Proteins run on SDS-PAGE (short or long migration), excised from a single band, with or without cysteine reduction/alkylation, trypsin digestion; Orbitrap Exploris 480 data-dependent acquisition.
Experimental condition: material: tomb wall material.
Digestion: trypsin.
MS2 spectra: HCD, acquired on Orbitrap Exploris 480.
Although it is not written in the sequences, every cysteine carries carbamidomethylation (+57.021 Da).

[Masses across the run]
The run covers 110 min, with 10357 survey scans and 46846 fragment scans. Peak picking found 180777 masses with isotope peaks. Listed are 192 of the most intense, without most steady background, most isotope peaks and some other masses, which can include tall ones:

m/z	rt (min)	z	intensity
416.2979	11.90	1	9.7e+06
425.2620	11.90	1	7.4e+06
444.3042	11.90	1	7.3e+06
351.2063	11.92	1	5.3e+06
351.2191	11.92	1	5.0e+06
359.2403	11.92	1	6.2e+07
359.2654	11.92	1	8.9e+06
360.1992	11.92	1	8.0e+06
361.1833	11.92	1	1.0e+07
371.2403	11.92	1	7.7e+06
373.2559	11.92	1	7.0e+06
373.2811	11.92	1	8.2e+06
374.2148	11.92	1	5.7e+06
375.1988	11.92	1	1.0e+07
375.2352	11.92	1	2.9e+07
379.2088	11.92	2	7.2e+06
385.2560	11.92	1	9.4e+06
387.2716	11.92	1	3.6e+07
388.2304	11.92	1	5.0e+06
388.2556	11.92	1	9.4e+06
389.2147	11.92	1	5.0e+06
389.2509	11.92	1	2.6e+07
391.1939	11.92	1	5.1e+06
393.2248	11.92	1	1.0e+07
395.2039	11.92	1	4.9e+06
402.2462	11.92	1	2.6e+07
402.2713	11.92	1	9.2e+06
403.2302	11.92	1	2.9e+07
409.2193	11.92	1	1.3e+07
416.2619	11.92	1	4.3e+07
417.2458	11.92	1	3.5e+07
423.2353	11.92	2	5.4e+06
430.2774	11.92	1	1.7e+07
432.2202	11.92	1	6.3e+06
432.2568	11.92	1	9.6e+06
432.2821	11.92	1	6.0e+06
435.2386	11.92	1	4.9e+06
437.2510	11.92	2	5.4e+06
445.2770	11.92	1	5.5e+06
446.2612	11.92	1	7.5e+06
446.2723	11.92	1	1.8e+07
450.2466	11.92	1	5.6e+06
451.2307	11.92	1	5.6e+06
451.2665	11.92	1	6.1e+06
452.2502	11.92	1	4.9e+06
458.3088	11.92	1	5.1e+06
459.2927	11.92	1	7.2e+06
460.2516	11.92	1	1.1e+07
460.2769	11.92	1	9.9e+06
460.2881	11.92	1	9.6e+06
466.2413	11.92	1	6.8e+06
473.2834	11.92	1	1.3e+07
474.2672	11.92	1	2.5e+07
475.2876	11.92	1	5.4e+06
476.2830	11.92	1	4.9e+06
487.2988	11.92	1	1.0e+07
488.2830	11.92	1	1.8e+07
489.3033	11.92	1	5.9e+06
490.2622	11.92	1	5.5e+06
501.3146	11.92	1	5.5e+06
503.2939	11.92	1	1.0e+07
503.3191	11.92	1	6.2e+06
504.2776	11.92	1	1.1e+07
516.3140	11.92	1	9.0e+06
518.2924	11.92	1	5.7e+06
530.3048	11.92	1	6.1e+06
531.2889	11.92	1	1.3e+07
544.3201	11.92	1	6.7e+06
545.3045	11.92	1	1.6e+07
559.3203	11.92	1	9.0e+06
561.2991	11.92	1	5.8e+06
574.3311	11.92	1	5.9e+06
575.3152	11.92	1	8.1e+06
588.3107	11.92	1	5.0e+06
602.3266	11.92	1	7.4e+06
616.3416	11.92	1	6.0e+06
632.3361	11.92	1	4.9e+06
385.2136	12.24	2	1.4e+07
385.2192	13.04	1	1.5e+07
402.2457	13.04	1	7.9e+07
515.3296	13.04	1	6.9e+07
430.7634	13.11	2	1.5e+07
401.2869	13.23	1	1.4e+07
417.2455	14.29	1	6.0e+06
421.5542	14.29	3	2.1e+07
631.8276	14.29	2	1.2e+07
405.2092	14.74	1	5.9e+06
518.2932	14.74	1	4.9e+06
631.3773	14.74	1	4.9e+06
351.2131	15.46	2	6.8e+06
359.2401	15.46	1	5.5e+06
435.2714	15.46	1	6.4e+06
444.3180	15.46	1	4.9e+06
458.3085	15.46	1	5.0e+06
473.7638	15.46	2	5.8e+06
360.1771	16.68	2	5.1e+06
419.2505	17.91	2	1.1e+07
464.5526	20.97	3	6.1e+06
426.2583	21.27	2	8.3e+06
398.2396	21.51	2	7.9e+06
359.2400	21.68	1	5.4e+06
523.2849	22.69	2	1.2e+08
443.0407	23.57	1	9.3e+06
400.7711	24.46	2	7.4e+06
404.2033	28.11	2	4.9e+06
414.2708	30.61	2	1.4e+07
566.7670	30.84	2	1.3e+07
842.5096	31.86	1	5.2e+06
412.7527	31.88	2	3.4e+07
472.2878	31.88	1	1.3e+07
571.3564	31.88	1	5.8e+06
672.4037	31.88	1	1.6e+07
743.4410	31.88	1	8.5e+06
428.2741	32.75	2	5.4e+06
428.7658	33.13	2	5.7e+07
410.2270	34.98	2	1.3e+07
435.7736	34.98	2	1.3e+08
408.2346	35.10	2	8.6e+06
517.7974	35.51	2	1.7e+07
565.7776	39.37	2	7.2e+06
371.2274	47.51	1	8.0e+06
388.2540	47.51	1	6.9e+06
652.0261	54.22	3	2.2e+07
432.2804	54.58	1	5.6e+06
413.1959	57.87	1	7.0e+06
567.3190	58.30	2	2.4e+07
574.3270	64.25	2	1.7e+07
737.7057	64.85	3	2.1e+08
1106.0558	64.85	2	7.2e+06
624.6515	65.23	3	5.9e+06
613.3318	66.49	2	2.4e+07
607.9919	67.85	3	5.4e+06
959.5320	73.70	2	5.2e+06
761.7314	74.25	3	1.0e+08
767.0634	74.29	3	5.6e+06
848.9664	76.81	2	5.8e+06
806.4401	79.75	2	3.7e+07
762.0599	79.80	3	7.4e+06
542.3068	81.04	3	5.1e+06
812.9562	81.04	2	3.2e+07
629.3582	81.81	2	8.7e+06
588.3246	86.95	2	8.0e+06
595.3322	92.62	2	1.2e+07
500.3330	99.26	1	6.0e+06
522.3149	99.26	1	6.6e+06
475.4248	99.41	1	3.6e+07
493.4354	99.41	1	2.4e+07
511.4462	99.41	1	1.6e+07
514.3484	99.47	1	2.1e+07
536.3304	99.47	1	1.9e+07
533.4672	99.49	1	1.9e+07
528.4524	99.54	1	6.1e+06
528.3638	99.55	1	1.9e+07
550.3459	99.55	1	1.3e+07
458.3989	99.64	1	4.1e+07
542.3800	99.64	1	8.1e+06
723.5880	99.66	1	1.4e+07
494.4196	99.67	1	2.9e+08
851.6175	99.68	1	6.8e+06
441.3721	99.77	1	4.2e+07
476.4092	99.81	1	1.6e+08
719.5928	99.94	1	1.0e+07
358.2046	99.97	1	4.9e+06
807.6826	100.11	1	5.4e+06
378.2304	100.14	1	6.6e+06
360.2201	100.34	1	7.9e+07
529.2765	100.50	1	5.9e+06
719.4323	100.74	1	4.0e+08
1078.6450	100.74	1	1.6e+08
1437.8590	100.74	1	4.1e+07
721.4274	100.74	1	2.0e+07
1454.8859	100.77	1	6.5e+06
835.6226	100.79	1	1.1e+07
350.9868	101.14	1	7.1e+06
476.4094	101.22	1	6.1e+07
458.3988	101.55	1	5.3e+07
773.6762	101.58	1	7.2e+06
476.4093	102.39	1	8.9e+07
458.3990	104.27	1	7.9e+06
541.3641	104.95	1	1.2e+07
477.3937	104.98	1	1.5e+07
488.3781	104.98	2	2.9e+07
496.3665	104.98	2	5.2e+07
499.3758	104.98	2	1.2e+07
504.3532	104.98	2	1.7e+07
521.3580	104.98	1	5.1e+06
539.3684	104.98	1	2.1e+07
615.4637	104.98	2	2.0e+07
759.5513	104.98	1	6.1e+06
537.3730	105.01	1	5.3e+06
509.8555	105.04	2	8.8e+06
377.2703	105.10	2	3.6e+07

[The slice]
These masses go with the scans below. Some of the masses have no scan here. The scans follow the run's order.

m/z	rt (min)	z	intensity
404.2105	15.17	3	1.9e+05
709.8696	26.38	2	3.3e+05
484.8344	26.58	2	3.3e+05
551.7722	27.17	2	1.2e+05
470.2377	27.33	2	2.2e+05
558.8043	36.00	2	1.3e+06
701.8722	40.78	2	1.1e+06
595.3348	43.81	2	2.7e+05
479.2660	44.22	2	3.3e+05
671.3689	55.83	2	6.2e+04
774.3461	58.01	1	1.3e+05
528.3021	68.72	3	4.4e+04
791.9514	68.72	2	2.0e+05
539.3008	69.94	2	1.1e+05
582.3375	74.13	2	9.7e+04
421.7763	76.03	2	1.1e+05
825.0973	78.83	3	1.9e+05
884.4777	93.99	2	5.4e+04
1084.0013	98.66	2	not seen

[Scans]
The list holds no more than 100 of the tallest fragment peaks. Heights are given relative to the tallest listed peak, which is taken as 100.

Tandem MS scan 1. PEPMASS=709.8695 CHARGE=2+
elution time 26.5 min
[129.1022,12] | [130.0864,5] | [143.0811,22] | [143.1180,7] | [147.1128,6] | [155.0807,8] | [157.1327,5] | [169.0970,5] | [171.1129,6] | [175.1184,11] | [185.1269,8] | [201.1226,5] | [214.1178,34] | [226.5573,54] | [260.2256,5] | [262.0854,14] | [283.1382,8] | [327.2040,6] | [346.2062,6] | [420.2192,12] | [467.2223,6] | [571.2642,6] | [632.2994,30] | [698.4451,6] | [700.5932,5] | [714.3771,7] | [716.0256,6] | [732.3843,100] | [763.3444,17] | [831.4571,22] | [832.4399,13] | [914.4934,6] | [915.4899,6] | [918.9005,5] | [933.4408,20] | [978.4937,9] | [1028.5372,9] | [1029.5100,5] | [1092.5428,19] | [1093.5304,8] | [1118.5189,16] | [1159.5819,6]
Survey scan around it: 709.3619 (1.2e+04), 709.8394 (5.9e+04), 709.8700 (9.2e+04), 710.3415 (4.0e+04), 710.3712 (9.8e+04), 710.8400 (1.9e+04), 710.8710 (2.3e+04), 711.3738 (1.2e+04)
Fragment matches: 732.3843 -> y8; 214.1178 -> b3; 143.0811 -> b2; 831.4571 -> y9; 1092.5428 -> y11; 262.0854 -> internal NM(+15.99); 129.1022 -> y1-18; 1028.5372 -> y11-64; 978.4937 -> y10; 185.1269 -> internal AL; 714.3771 -> y8-18; 327.2040 -> b4; 346.2062 -> y4; 915.4899 -> y10-64+i; 914.4934 -> y10-64; 571.2642 -> b6-17; 147.1128 -> y1; 157.1327 -> internal AL-28; 201.1226 -> y2-17; 130.0864 -> y1-17
First choice: AAALNM(+15.99)VPTSTGAAK 99%

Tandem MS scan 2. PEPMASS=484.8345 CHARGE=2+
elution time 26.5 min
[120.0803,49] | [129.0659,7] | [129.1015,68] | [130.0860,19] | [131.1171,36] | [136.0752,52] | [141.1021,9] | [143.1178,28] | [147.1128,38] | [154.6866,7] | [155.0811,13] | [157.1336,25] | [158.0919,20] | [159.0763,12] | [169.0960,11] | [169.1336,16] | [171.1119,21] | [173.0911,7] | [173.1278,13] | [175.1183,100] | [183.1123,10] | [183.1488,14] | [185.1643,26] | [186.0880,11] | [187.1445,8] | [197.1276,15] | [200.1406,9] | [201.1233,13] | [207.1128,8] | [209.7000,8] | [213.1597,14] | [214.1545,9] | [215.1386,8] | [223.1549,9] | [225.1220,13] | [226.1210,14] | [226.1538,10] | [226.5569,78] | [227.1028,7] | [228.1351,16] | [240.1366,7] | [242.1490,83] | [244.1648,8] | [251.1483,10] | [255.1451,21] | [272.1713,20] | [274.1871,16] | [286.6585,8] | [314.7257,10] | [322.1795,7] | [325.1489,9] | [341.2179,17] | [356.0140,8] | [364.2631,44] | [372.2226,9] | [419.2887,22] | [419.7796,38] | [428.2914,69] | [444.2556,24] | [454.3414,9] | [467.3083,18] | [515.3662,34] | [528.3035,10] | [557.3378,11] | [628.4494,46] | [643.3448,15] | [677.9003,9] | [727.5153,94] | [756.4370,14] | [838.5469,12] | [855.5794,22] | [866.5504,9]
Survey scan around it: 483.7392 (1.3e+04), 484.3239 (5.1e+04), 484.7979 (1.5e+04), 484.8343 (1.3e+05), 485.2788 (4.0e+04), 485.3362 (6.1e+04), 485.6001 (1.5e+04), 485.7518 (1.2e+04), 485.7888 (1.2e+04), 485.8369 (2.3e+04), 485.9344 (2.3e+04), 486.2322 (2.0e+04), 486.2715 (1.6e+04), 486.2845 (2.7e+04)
Fragment matches: 175.1183 -> y1; 727.5153 -> y6; 242.1490 -> b2; 428.2914 -> y7(2+); 628.4494 -> y5; 364.2631 -> y6(2+); 419.7796 -> y7-17(2+); 515.3662 -> y4; 855.5794 -> y7; 158.0919 -> y1-17; 341.2179 -> b3; 274.1871 -> y2; 225.1220 -> b2-17; 838.5469 -> y7-17; 314.7257 -> y5(2+); 214.1545 -> a2; 454.3414 -> internal VIK(+14.02)V
First choice: IQVIK(+14.02)VVR 90%

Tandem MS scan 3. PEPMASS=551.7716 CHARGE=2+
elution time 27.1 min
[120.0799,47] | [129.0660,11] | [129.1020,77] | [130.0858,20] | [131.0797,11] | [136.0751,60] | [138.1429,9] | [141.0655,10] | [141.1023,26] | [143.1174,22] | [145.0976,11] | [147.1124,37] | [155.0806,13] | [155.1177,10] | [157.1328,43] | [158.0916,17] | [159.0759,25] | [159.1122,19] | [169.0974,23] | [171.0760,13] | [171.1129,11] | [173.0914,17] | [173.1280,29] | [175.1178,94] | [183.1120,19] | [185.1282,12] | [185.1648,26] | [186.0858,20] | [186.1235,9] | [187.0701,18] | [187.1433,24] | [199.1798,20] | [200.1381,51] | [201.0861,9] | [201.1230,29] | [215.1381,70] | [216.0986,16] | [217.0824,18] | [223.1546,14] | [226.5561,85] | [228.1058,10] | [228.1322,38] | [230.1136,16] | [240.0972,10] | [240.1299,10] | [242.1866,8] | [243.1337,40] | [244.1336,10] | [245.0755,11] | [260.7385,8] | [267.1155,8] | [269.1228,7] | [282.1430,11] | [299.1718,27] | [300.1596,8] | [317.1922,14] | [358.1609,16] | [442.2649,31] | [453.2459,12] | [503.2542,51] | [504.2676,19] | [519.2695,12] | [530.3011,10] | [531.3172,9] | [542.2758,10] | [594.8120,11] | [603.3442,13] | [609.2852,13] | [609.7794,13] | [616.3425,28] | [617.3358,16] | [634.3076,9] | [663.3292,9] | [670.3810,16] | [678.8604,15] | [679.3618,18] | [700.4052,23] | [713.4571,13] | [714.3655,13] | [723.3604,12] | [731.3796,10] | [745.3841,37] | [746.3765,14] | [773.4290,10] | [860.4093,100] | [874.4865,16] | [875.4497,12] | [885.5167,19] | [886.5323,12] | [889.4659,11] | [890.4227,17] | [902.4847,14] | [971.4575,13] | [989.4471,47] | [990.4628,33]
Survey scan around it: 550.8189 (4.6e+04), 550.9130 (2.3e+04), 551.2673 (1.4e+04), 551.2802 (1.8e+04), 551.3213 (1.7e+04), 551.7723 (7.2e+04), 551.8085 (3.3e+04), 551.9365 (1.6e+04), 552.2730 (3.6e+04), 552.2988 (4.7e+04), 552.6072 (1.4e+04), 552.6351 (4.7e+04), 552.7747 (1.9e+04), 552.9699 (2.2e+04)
Fragment matches: nothing assigned
First choice: no reliable match

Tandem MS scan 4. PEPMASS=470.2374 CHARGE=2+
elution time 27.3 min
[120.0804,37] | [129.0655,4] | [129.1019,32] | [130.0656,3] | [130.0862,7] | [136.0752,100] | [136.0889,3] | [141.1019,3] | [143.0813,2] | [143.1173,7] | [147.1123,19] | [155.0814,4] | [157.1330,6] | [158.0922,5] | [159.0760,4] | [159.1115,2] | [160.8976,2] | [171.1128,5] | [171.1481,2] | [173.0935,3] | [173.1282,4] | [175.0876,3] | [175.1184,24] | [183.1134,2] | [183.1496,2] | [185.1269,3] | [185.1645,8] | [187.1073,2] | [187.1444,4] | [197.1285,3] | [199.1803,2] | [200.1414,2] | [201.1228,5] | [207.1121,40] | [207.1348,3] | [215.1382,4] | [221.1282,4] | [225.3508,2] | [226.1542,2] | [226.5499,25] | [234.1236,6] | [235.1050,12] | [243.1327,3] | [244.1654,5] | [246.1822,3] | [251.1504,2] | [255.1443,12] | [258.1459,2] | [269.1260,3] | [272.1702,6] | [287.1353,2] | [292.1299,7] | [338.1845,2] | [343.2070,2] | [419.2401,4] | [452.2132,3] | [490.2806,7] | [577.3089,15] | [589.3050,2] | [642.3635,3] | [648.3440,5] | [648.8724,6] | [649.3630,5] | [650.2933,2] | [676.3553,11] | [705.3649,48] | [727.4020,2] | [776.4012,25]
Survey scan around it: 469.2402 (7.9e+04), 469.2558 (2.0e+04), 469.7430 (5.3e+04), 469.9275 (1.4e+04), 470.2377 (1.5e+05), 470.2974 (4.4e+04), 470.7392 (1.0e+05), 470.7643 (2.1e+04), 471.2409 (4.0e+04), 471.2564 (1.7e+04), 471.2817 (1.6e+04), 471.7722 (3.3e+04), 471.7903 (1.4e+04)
Fragment matches: 136.0752 -> immonium Y; 705.3649 -> y7; 207.1121 -> a2; 120.0804 -> immonium F; 776.4012 -> y8; 175.1184 -> y1; 577.3089 -> y5; 255.1443 -> y2-17; 235.1050 -> b2; 292.1299 -> b3; 490.2806 -> y4; 272.1702 -> y2; 648.3440 -> y6; 158.0922 -> y1-17; 129.0655 -> internal AG; 419.2401 -> y3; 159.0760 -> internal AS; 287.1353 -> internal AGAS; 650.2933 -> b7-18
First choice: YAGASAFPR 99%

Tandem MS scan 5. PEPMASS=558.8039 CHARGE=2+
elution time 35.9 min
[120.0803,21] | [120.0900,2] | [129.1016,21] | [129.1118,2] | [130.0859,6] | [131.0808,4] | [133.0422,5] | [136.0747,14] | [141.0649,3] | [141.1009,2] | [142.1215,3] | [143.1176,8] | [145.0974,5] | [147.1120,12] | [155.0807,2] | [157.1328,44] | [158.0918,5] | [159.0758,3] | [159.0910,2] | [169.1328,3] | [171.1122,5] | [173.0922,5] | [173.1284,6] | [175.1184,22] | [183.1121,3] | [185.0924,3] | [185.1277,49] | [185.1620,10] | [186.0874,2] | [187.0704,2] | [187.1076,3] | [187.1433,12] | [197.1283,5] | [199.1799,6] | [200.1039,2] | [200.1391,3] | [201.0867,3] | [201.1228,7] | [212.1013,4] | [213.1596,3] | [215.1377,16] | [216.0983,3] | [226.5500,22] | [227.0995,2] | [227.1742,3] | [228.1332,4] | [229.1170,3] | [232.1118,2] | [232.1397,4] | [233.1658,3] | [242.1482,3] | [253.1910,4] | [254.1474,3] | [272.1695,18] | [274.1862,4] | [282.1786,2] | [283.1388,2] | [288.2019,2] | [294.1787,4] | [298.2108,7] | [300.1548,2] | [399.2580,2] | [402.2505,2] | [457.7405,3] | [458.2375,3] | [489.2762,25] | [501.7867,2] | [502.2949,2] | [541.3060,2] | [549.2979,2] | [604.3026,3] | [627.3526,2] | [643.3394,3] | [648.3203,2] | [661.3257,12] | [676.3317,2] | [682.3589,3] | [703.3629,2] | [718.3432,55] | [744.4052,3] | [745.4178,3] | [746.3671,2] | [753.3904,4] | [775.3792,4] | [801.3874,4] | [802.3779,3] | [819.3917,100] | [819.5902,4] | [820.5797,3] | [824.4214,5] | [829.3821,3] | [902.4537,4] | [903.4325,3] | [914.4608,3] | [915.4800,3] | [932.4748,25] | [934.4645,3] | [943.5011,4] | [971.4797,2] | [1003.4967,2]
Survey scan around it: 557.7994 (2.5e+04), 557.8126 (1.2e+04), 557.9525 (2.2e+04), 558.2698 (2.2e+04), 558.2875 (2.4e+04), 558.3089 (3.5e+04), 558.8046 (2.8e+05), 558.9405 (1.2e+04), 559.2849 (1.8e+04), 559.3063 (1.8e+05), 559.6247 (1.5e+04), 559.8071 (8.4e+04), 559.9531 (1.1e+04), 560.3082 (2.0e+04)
Fragment matches: 819.3917 -> y9; 718.3432 -> y8; 185.1277 -> b2; 157.1328 -> a2; 489.2762 -> y5; 932.4748 -> y10; 175.1184 -> y1; 215.1377 -> internal IT; 661.3257 -> y7; 187.1433 -> internal IT-28; 143.1176 -> internal GI-28; 298.2108 -> b3; 199.1799 -> internal II-28; 197.1283 -> internal IT-18; 171.1122 -> internal GI; 158.0918 -> y1-17; 232.1397 -> y2; 801.3874 -> y9-18; 131.0808 -> internal TG-28; 228.1332 -> internal GIG; 216.0983 -> internal TGG; 227.1742 -> internal II; 457.7405 -> y10-18(2+); 604.3026 -> y6; 141.0649 -> internal TG-18; 914.4608 -> y10-18; 159.0758 -> internal TG; 399.2580 -> b4; 129.1118 -> immonium R
First choice: AIITGGDSGIGR 50%; alternatively ALITGGDSGIGR 50%

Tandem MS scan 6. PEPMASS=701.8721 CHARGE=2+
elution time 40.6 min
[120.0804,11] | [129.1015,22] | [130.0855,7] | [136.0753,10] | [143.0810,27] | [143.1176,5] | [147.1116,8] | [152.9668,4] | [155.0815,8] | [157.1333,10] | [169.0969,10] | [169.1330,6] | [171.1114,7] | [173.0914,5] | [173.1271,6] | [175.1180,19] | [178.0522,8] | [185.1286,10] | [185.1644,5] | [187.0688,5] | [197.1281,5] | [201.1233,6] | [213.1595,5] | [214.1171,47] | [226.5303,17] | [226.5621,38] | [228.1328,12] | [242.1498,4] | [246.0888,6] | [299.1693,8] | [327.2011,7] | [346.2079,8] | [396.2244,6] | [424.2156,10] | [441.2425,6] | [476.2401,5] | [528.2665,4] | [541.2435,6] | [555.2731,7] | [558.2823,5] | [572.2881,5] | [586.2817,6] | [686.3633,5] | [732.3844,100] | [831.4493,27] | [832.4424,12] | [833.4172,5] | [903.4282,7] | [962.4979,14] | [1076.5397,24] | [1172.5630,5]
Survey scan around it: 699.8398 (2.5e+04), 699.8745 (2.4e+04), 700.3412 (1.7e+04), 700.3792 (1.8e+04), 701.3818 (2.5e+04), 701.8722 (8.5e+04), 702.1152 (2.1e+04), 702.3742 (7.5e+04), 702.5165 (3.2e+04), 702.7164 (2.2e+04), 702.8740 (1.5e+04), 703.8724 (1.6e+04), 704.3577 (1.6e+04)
Against scan 1, the neutral mass is about 15.99 Da lighter. Recurring here: that scan's b2, b3, b4, y1, y4, y8 and y9. Shifted by that mass: scan 1's y10 to 962.4979, y11 to 1076.5397.
Fragment matches: 732.3844 -> y8; 214.1171 -> b3; 143.0810 -> b2; 831.4493 -> y9; 1076.5397 -> y11; 129.1015 -> y1-18; 962.4979 -> y10; 228.1328 -> internal LN; 157.1333 -> internal AL-28; 424.2156 -> b5-17; 185.1286 -> internal AL; 299.1693 -> internal ALN; 147.1116 -> y1; 346.2079 -> y4; 130.0855 -> y1-17; 327.2011 -> b4; 169.1330 -> internal VP-28; 441.2425 -> b5; 246.0888 -> internal NM; 201.1233 -> y2-17; 197.1281 -> internal VP; 572.2881 -> b6
First choice: AAALNMVPTSTGAAK 99%

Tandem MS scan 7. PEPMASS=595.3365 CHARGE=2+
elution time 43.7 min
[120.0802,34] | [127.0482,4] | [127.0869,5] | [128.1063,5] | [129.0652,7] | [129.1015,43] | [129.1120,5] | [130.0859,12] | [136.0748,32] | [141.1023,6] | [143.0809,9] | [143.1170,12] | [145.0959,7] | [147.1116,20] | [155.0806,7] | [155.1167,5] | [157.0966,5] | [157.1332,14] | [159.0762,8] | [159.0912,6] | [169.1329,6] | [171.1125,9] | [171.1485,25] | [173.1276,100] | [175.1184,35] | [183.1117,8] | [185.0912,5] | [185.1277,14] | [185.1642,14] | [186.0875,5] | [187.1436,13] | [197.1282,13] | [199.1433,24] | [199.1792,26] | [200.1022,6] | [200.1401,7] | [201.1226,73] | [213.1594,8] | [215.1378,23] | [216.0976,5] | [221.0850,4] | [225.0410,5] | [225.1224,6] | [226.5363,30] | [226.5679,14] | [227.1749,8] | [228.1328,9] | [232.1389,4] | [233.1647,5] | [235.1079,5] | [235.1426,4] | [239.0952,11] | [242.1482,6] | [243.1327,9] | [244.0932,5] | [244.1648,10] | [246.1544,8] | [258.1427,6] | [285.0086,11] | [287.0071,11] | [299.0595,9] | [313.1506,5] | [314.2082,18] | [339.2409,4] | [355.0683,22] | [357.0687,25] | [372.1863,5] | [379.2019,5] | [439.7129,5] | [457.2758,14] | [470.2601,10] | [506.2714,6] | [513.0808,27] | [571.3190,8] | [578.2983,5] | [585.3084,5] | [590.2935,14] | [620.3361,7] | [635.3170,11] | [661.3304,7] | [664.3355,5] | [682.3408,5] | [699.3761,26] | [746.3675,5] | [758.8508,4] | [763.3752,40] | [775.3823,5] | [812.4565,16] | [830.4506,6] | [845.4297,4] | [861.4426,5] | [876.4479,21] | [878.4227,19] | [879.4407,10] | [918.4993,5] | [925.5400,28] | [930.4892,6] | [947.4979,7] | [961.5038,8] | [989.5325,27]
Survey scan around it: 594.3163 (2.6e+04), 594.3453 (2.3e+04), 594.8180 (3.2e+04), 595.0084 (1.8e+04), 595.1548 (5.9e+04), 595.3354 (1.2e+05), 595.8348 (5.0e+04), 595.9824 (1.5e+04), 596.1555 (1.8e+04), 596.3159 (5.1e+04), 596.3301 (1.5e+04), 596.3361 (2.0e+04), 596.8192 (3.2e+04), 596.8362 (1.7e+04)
Fragment matches: 173.1276 -> a2; 201.1226 -> b2; 763.3752 -> y6; 175.1184 -> y1; 925.5400 -> y8-64; 989.5325 -> y8; 699.3761 -> y6-64; 876.4479 -> y7; 314.2082 -> b3; 812.4565 -> y7-64; 635.3170 -> y5; 246.1544 -> y2; 571.3190 -> y5-64; 183.1117 -> b2-18; 506.2714 -> y4; 129.1120 -> immonium R
First choice: TVLIQEM(+15.99)IAR 99%

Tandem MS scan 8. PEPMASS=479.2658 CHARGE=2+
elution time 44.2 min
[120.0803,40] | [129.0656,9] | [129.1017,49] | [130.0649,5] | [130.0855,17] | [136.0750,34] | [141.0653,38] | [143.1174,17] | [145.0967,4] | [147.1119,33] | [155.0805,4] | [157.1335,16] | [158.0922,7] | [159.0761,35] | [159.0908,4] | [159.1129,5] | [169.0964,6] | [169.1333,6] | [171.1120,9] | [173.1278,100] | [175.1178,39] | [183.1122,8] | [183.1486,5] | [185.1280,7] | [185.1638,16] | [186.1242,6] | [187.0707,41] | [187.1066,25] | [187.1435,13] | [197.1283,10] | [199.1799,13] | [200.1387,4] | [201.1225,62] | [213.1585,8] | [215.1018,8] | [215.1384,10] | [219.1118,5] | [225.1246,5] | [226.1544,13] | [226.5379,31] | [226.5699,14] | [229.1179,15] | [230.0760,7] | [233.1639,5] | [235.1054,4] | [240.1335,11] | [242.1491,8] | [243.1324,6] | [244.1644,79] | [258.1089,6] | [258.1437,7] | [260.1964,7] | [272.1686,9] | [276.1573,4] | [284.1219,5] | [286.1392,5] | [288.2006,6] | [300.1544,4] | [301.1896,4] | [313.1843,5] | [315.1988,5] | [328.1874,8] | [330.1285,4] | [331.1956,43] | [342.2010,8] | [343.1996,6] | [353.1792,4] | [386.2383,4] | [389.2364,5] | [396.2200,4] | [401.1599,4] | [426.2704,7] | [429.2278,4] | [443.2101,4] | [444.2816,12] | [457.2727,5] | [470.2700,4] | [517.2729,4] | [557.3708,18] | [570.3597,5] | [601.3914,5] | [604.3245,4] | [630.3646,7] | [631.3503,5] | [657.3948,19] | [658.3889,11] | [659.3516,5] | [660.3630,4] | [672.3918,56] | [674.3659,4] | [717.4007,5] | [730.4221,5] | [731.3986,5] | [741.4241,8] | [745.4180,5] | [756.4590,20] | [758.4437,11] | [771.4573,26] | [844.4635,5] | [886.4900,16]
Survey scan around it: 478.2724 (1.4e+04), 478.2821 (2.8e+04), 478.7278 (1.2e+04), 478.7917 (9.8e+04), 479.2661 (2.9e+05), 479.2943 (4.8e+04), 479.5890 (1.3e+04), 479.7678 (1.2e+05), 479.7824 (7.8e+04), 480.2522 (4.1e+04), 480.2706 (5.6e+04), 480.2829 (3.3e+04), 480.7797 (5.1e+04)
Fragment matches: 244.1644 -> y2; 672.3918 -> y6; 129.1017 -> y1-18; 331.1956 -> y3; 187.0707 -> b2; 159.0761 -> a2; 147.1119 -> y1; 771.4573 -> y7; 557.3708 -> y5; 130.0855 -> y1-17; 886.4900 -> y8; 226.1544 -> y2-18; 444.2816 -> y4; 328.1874 -> y6-17(2+); 342.2010 -> internal DLL; 258.1437 -> a3; 426.2704 -> y4-18; 286.1392 -> b3; 313.1843 -> y3-18; 386.2383 -> y7(2+); 330.1285 -> internal DVD; 401.1599 -> b4; 443.2101 -> internal DVDL
First choice: ADVDLLSPK 99%

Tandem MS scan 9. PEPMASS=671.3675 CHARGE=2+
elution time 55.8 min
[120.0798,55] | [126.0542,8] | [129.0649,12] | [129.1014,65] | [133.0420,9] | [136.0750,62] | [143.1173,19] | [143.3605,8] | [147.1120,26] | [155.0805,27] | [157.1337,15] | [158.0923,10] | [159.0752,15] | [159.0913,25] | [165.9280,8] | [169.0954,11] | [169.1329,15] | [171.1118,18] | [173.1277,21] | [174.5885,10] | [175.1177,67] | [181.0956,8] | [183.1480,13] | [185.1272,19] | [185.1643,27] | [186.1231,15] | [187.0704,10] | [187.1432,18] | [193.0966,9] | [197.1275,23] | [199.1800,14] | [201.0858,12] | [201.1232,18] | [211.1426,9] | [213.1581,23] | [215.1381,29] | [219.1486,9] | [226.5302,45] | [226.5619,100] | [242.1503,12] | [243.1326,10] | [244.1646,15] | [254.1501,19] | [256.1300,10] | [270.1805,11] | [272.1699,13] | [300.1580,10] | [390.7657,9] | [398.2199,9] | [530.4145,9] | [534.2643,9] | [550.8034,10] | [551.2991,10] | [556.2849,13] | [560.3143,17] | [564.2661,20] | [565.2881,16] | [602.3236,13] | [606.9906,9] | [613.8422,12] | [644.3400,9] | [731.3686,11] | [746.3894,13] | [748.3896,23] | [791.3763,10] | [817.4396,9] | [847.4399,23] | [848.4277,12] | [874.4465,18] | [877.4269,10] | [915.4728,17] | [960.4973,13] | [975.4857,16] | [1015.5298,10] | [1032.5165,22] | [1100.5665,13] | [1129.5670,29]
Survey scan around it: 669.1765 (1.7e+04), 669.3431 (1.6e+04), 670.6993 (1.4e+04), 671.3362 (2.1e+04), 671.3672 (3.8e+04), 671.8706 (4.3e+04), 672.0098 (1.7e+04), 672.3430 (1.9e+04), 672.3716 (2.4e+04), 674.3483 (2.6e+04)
Fragment matches: 175.1177 -> y1; 1129.5670 -> y11; 185.1643 -> a2; 159.0913 -> immonium W; 213.1581 -> b2; 1032.5165 -> y10; 254.1501 -> internal VPG; 874.4465 -> y8; 560.3143 -> y5; 975.4857 -> y9; 565.2881 -> y11(2+); 746.3894 -> y6; 556.2849 -> y11-18(2+); 158.0923 -> y1-17
First choice: IVPGTGAWTINGR 99%

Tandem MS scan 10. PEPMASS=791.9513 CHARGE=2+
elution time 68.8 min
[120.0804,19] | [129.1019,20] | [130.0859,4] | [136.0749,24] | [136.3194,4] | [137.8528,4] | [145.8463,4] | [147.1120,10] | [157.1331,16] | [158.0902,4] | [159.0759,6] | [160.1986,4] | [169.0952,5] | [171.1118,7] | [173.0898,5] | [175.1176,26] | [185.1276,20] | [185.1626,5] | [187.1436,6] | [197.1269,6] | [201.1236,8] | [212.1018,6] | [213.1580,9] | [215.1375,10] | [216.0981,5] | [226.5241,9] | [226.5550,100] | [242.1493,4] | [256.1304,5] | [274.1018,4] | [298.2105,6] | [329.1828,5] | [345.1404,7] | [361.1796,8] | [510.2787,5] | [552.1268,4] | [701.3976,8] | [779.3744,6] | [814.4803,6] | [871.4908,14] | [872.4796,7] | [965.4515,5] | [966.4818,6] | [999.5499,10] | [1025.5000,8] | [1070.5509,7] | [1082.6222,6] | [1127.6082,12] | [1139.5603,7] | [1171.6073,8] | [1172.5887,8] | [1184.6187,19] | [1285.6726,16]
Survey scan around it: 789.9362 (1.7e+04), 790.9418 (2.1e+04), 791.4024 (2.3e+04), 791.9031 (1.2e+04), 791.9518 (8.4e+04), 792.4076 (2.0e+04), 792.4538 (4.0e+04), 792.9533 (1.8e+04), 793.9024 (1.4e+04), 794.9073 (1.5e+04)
Fragment matches: 175.1176 -> y1; 185.1276 -> b2; 1184.6187 -> y13; 1285.6726 -> y14; 157.1331 -> a2; 871.4908 -> y9; 1127.6082 -> y12; 999.5499 -> y10; 701.3976 -> y7; 361.1796 -> y3; 814.4803 -> y8; 298.2105 -> b3; 216.0981 -> internal TGG; 242.1493 -> internal LGA; 158.0902 -> y1-17
First choice: AIITGGAQGLGAVIGER 99%

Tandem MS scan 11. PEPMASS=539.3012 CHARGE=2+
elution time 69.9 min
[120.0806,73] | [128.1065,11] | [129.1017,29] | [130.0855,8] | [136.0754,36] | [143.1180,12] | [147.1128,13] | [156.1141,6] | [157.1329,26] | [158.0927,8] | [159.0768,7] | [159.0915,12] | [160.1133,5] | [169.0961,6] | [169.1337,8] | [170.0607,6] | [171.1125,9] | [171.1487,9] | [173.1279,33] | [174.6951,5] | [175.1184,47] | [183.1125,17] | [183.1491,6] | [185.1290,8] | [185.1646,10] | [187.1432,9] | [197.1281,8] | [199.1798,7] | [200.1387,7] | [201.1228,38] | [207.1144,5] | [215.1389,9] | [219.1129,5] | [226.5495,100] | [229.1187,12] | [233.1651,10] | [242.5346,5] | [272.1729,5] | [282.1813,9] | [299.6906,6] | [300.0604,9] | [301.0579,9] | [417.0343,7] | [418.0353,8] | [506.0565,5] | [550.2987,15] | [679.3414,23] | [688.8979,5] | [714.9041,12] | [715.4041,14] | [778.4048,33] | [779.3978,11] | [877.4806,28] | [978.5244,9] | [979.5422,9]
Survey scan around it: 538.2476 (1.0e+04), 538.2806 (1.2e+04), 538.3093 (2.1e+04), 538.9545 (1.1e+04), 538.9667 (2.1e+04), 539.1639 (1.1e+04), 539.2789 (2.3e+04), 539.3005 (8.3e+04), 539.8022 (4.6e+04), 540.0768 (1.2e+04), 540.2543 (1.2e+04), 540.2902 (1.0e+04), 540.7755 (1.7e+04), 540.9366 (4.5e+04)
Fragment matches: 120.0806 -> immonium F; 175.1184 -> y1; 201.1228 -> b2; 173.1279 -> a2; 778.4048 -> y6; 877.4806 -> y7; 679.3414 -> y5; 183.1125 -> b2-18; 550.2987 -> y4; 282.1813 -> b3-18; 978.5244 -> y8; 158.0927 -> y1-17
First choice: VTVVEFLDR 99%

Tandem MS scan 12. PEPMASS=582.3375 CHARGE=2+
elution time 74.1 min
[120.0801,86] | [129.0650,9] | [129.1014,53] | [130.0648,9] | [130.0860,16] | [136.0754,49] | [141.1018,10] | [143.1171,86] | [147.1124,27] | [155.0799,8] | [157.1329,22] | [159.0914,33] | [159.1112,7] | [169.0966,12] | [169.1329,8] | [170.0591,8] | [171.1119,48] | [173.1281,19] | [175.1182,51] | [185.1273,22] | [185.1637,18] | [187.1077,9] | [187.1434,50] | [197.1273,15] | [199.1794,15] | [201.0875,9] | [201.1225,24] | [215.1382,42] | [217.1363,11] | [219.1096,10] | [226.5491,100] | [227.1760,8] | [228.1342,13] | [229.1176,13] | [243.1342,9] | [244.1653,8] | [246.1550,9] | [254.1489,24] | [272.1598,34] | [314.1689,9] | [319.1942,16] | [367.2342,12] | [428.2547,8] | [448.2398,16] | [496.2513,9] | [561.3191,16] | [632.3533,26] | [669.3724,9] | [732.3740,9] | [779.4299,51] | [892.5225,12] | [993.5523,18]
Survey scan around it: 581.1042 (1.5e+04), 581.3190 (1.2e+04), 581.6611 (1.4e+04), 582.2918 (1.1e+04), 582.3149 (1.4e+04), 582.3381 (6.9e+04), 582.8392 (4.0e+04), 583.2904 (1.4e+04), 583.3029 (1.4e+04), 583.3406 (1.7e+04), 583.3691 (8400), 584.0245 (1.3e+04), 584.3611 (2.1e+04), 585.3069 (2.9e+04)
Fragment matches: 143.1171 -> a2; 120.0801 -> immonium F; 129.1014 -> y1-18; 779.4299 -> y7; 187.1434 -> internal IT-28; 171.1119 -> b2; 215.1382 -> internal IT; 272.1598 -> b3; 147.1124 -> y1; 632.3533 -> y6; 254.1489 -> b3-18; 157.1329 -> internal AI-28; 185.1273 -> internal AI; 993.5523 -> y9; 561.3191 -> y5; 319.1942 -> y3; 130.0860 -> y1-17; 448.2398 -> y4; 197.1273 -> internal IT-18; 367.2342 -> b4-18; 892.5225 -> y8; 201.0875 -> internal EA; 314.1689 -> internal AIE; 243.1342 -> internal IE; 244.1653 -> a3
First choice: GITLFAIEATK 99%

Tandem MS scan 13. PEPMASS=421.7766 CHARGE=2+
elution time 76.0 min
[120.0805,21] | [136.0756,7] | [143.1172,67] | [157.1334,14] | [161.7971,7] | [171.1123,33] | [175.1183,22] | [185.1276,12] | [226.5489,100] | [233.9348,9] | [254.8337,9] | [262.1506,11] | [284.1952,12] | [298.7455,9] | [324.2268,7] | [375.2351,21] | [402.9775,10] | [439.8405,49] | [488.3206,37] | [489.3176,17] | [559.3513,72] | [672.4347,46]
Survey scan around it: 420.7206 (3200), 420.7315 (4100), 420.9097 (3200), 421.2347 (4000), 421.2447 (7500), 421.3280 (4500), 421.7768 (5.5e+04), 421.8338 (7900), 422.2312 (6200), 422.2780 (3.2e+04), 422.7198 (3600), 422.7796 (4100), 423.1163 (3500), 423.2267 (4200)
Fragment matches: 559.3513 -> y5; 143.1172 -> a2; 672.4347 -> y6; 488.3206 -> y4; 171.1123 -> b2; 175.1183 -> y1; 375.2351 -> y3; 157.1334 -> internal IA-28; 284.1952 -> b3; 185.1276 -> internal IA
First choice: LGIALVTR 30%; alternatively GLLAILSR 25%; alternatively GLIALISR 25%

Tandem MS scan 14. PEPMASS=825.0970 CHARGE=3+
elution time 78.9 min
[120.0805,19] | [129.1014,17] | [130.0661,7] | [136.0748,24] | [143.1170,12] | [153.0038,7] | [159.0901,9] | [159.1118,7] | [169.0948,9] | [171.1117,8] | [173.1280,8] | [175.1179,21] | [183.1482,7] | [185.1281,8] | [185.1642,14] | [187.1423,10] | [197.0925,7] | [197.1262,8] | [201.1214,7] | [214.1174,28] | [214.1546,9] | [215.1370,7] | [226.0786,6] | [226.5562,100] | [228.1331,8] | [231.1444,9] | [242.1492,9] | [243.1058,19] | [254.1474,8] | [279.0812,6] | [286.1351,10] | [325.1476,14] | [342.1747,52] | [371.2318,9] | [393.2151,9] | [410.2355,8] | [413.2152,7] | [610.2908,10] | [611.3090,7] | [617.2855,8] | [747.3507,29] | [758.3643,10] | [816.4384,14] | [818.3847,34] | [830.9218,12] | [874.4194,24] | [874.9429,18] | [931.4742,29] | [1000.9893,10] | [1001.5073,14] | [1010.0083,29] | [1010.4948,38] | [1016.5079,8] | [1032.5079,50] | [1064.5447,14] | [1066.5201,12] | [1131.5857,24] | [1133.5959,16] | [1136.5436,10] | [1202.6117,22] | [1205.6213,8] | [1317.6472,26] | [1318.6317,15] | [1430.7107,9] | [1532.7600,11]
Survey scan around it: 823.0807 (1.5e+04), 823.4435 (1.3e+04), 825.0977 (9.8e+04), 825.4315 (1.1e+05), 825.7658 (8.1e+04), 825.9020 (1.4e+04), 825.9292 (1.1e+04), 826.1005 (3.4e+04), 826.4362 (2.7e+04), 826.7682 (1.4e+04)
Fragment matches: nothing assigned
First choice: unassigned

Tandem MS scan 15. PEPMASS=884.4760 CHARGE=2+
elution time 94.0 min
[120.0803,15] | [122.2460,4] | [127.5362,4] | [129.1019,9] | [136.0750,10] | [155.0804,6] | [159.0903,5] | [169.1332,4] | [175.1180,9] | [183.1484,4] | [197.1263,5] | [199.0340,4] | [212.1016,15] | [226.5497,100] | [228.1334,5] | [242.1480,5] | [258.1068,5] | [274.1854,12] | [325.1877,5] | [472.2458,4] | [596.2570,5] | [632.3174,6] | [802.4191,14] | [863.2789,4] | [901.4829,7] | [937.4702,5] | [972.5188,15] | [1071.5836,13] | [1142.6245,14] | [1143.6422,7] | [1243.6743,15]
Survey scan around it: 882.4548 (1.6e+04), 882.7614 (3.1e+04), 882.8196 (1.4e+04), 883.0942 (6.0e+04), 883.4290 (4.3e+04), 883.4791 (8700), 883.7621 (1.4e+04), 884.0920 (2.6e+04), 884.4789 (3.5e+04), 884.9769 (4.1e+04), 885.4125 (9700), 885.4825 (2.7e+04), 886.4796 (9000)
Fragment matches: 1243.6743 -> y12; 972.5188 -> y9; 1142.6245 -> y11; 802.4191 -> y7; 1071.5836 -> y10; 274.1854 -> y2; 175.1180 -> y1; 901.4829 -> y8; 632.3174 -> y5; 242.1480 -> internal AVA; 228.1334 -> internal AVG; 159.0903 -> immonium W
First choice: QAPN(+0.98)LTAVAVGLGWDVR 50%; alternatively Q(+0.98)APNLTAVAVGLGWDVR 35%; alternatively QAPNLTAVAVGLGWDVR at M+1 5%

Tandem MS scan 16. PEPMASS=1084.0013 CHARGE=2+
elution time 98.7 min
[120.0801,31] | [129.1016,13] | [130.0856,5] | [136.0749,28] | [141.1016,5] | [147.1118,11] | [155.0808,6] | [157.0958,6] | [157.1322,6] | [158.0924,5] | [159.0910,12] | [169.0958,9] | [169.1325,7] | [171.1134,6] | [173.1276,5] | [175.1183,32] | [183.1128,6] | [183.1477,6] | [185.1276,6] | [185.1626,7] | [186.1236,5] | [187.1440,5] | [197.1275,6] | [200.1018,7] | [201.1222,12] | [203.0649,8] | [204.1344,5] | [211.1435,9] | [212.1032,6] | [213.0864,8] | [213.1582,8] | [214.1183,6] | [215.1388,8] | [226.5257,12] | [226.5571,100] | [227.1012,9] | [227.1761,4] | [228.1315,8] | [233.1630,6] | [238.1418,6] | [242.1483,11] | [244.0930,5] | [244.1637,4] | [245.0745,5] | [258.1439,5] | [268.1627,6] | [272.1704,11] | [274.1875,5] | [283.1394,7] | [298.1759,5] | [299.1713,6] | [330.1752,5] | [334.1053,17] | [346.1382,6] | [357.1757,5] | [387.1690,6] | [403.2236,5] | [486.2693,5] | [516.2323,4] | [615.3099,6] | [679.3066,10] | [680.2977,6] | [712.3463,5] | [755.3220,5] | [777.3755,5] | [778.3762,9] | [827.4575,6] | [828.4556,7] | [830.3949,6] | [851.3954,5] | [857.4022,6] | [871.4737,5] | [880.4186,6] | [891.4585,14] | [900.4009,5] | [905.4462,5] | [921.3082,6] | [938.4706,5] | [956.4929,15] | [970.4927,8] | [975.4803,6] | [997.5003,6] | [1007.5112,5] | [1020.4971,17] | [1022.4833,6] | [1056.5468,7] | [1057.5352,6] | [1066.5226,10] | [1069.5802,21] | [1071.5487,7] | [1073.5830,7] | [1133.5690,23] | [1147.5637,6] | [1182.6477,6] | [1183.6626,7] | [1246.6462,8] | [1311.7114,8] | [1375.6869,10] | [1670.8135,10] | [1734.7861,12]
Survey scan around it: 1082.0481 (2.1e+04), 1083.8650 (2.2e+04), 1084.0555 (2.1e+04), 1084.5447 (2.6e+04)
Fragment matches: 175.1183 -> y1; 1133.5690 -> y9; 1069.5802 -> y9-64; 334.1053 -> b3; 1020.4971 -> y8; 956.4929 -> y8-64; 891.4585 -> y7; 1734.7861 -> y14; 1375.6869 -> y11; 679.3066 -> y5; 778.3762 -> y6; 1311.7114 -> y11-64; 1246.6462 -> y10; 203.0649 -> b2; 921.3082 -> b8; 827.4575 -> y7-64; 615.3099 -> y10-17(2+); 274.1875 -> y2; 403.2236 -> y3; 158.0924 -> y1-17
First choice: SDMVDDEEILELVEM(+15.99)EVR 90%

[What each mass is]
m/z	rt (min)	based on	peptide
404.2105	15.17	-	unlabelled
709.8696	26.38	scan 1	AAALNM(+15.99)VPTSTGAAK
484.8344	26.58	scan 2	IQVIK(+14.02)VVR
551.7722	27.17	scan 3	unlabelled
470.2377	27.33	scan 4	YAGASAFPR
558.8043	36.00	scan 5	AIITGGDSGIGR (I or L uncertain)
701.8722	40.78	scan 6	AAALNMVPTSTGAAK
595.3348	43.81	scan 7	TVLIQEM(+15.99)IAR
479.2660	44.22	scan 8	ADVDLLSPK
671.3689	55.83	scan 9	IVPGTGAWTINGR
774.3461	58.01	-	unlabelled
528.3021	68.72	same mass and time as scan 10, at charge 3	AIITGGAQGLGAVIGER
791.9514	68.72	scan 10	AIITGGAQGLGAVIGER
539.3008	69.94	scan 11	VTVVEFLDR
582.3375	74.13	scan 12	GITLFAIEATK
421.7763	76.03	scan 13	LGIALVTR (only a guess)
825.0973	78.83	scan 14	unlabelled
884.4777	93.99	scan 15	QAPN(+0.98)LTAVAVGLGWDVR (uncertain)
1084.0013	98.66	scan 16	SDMVDDEEILELVEM(+15.99)EVR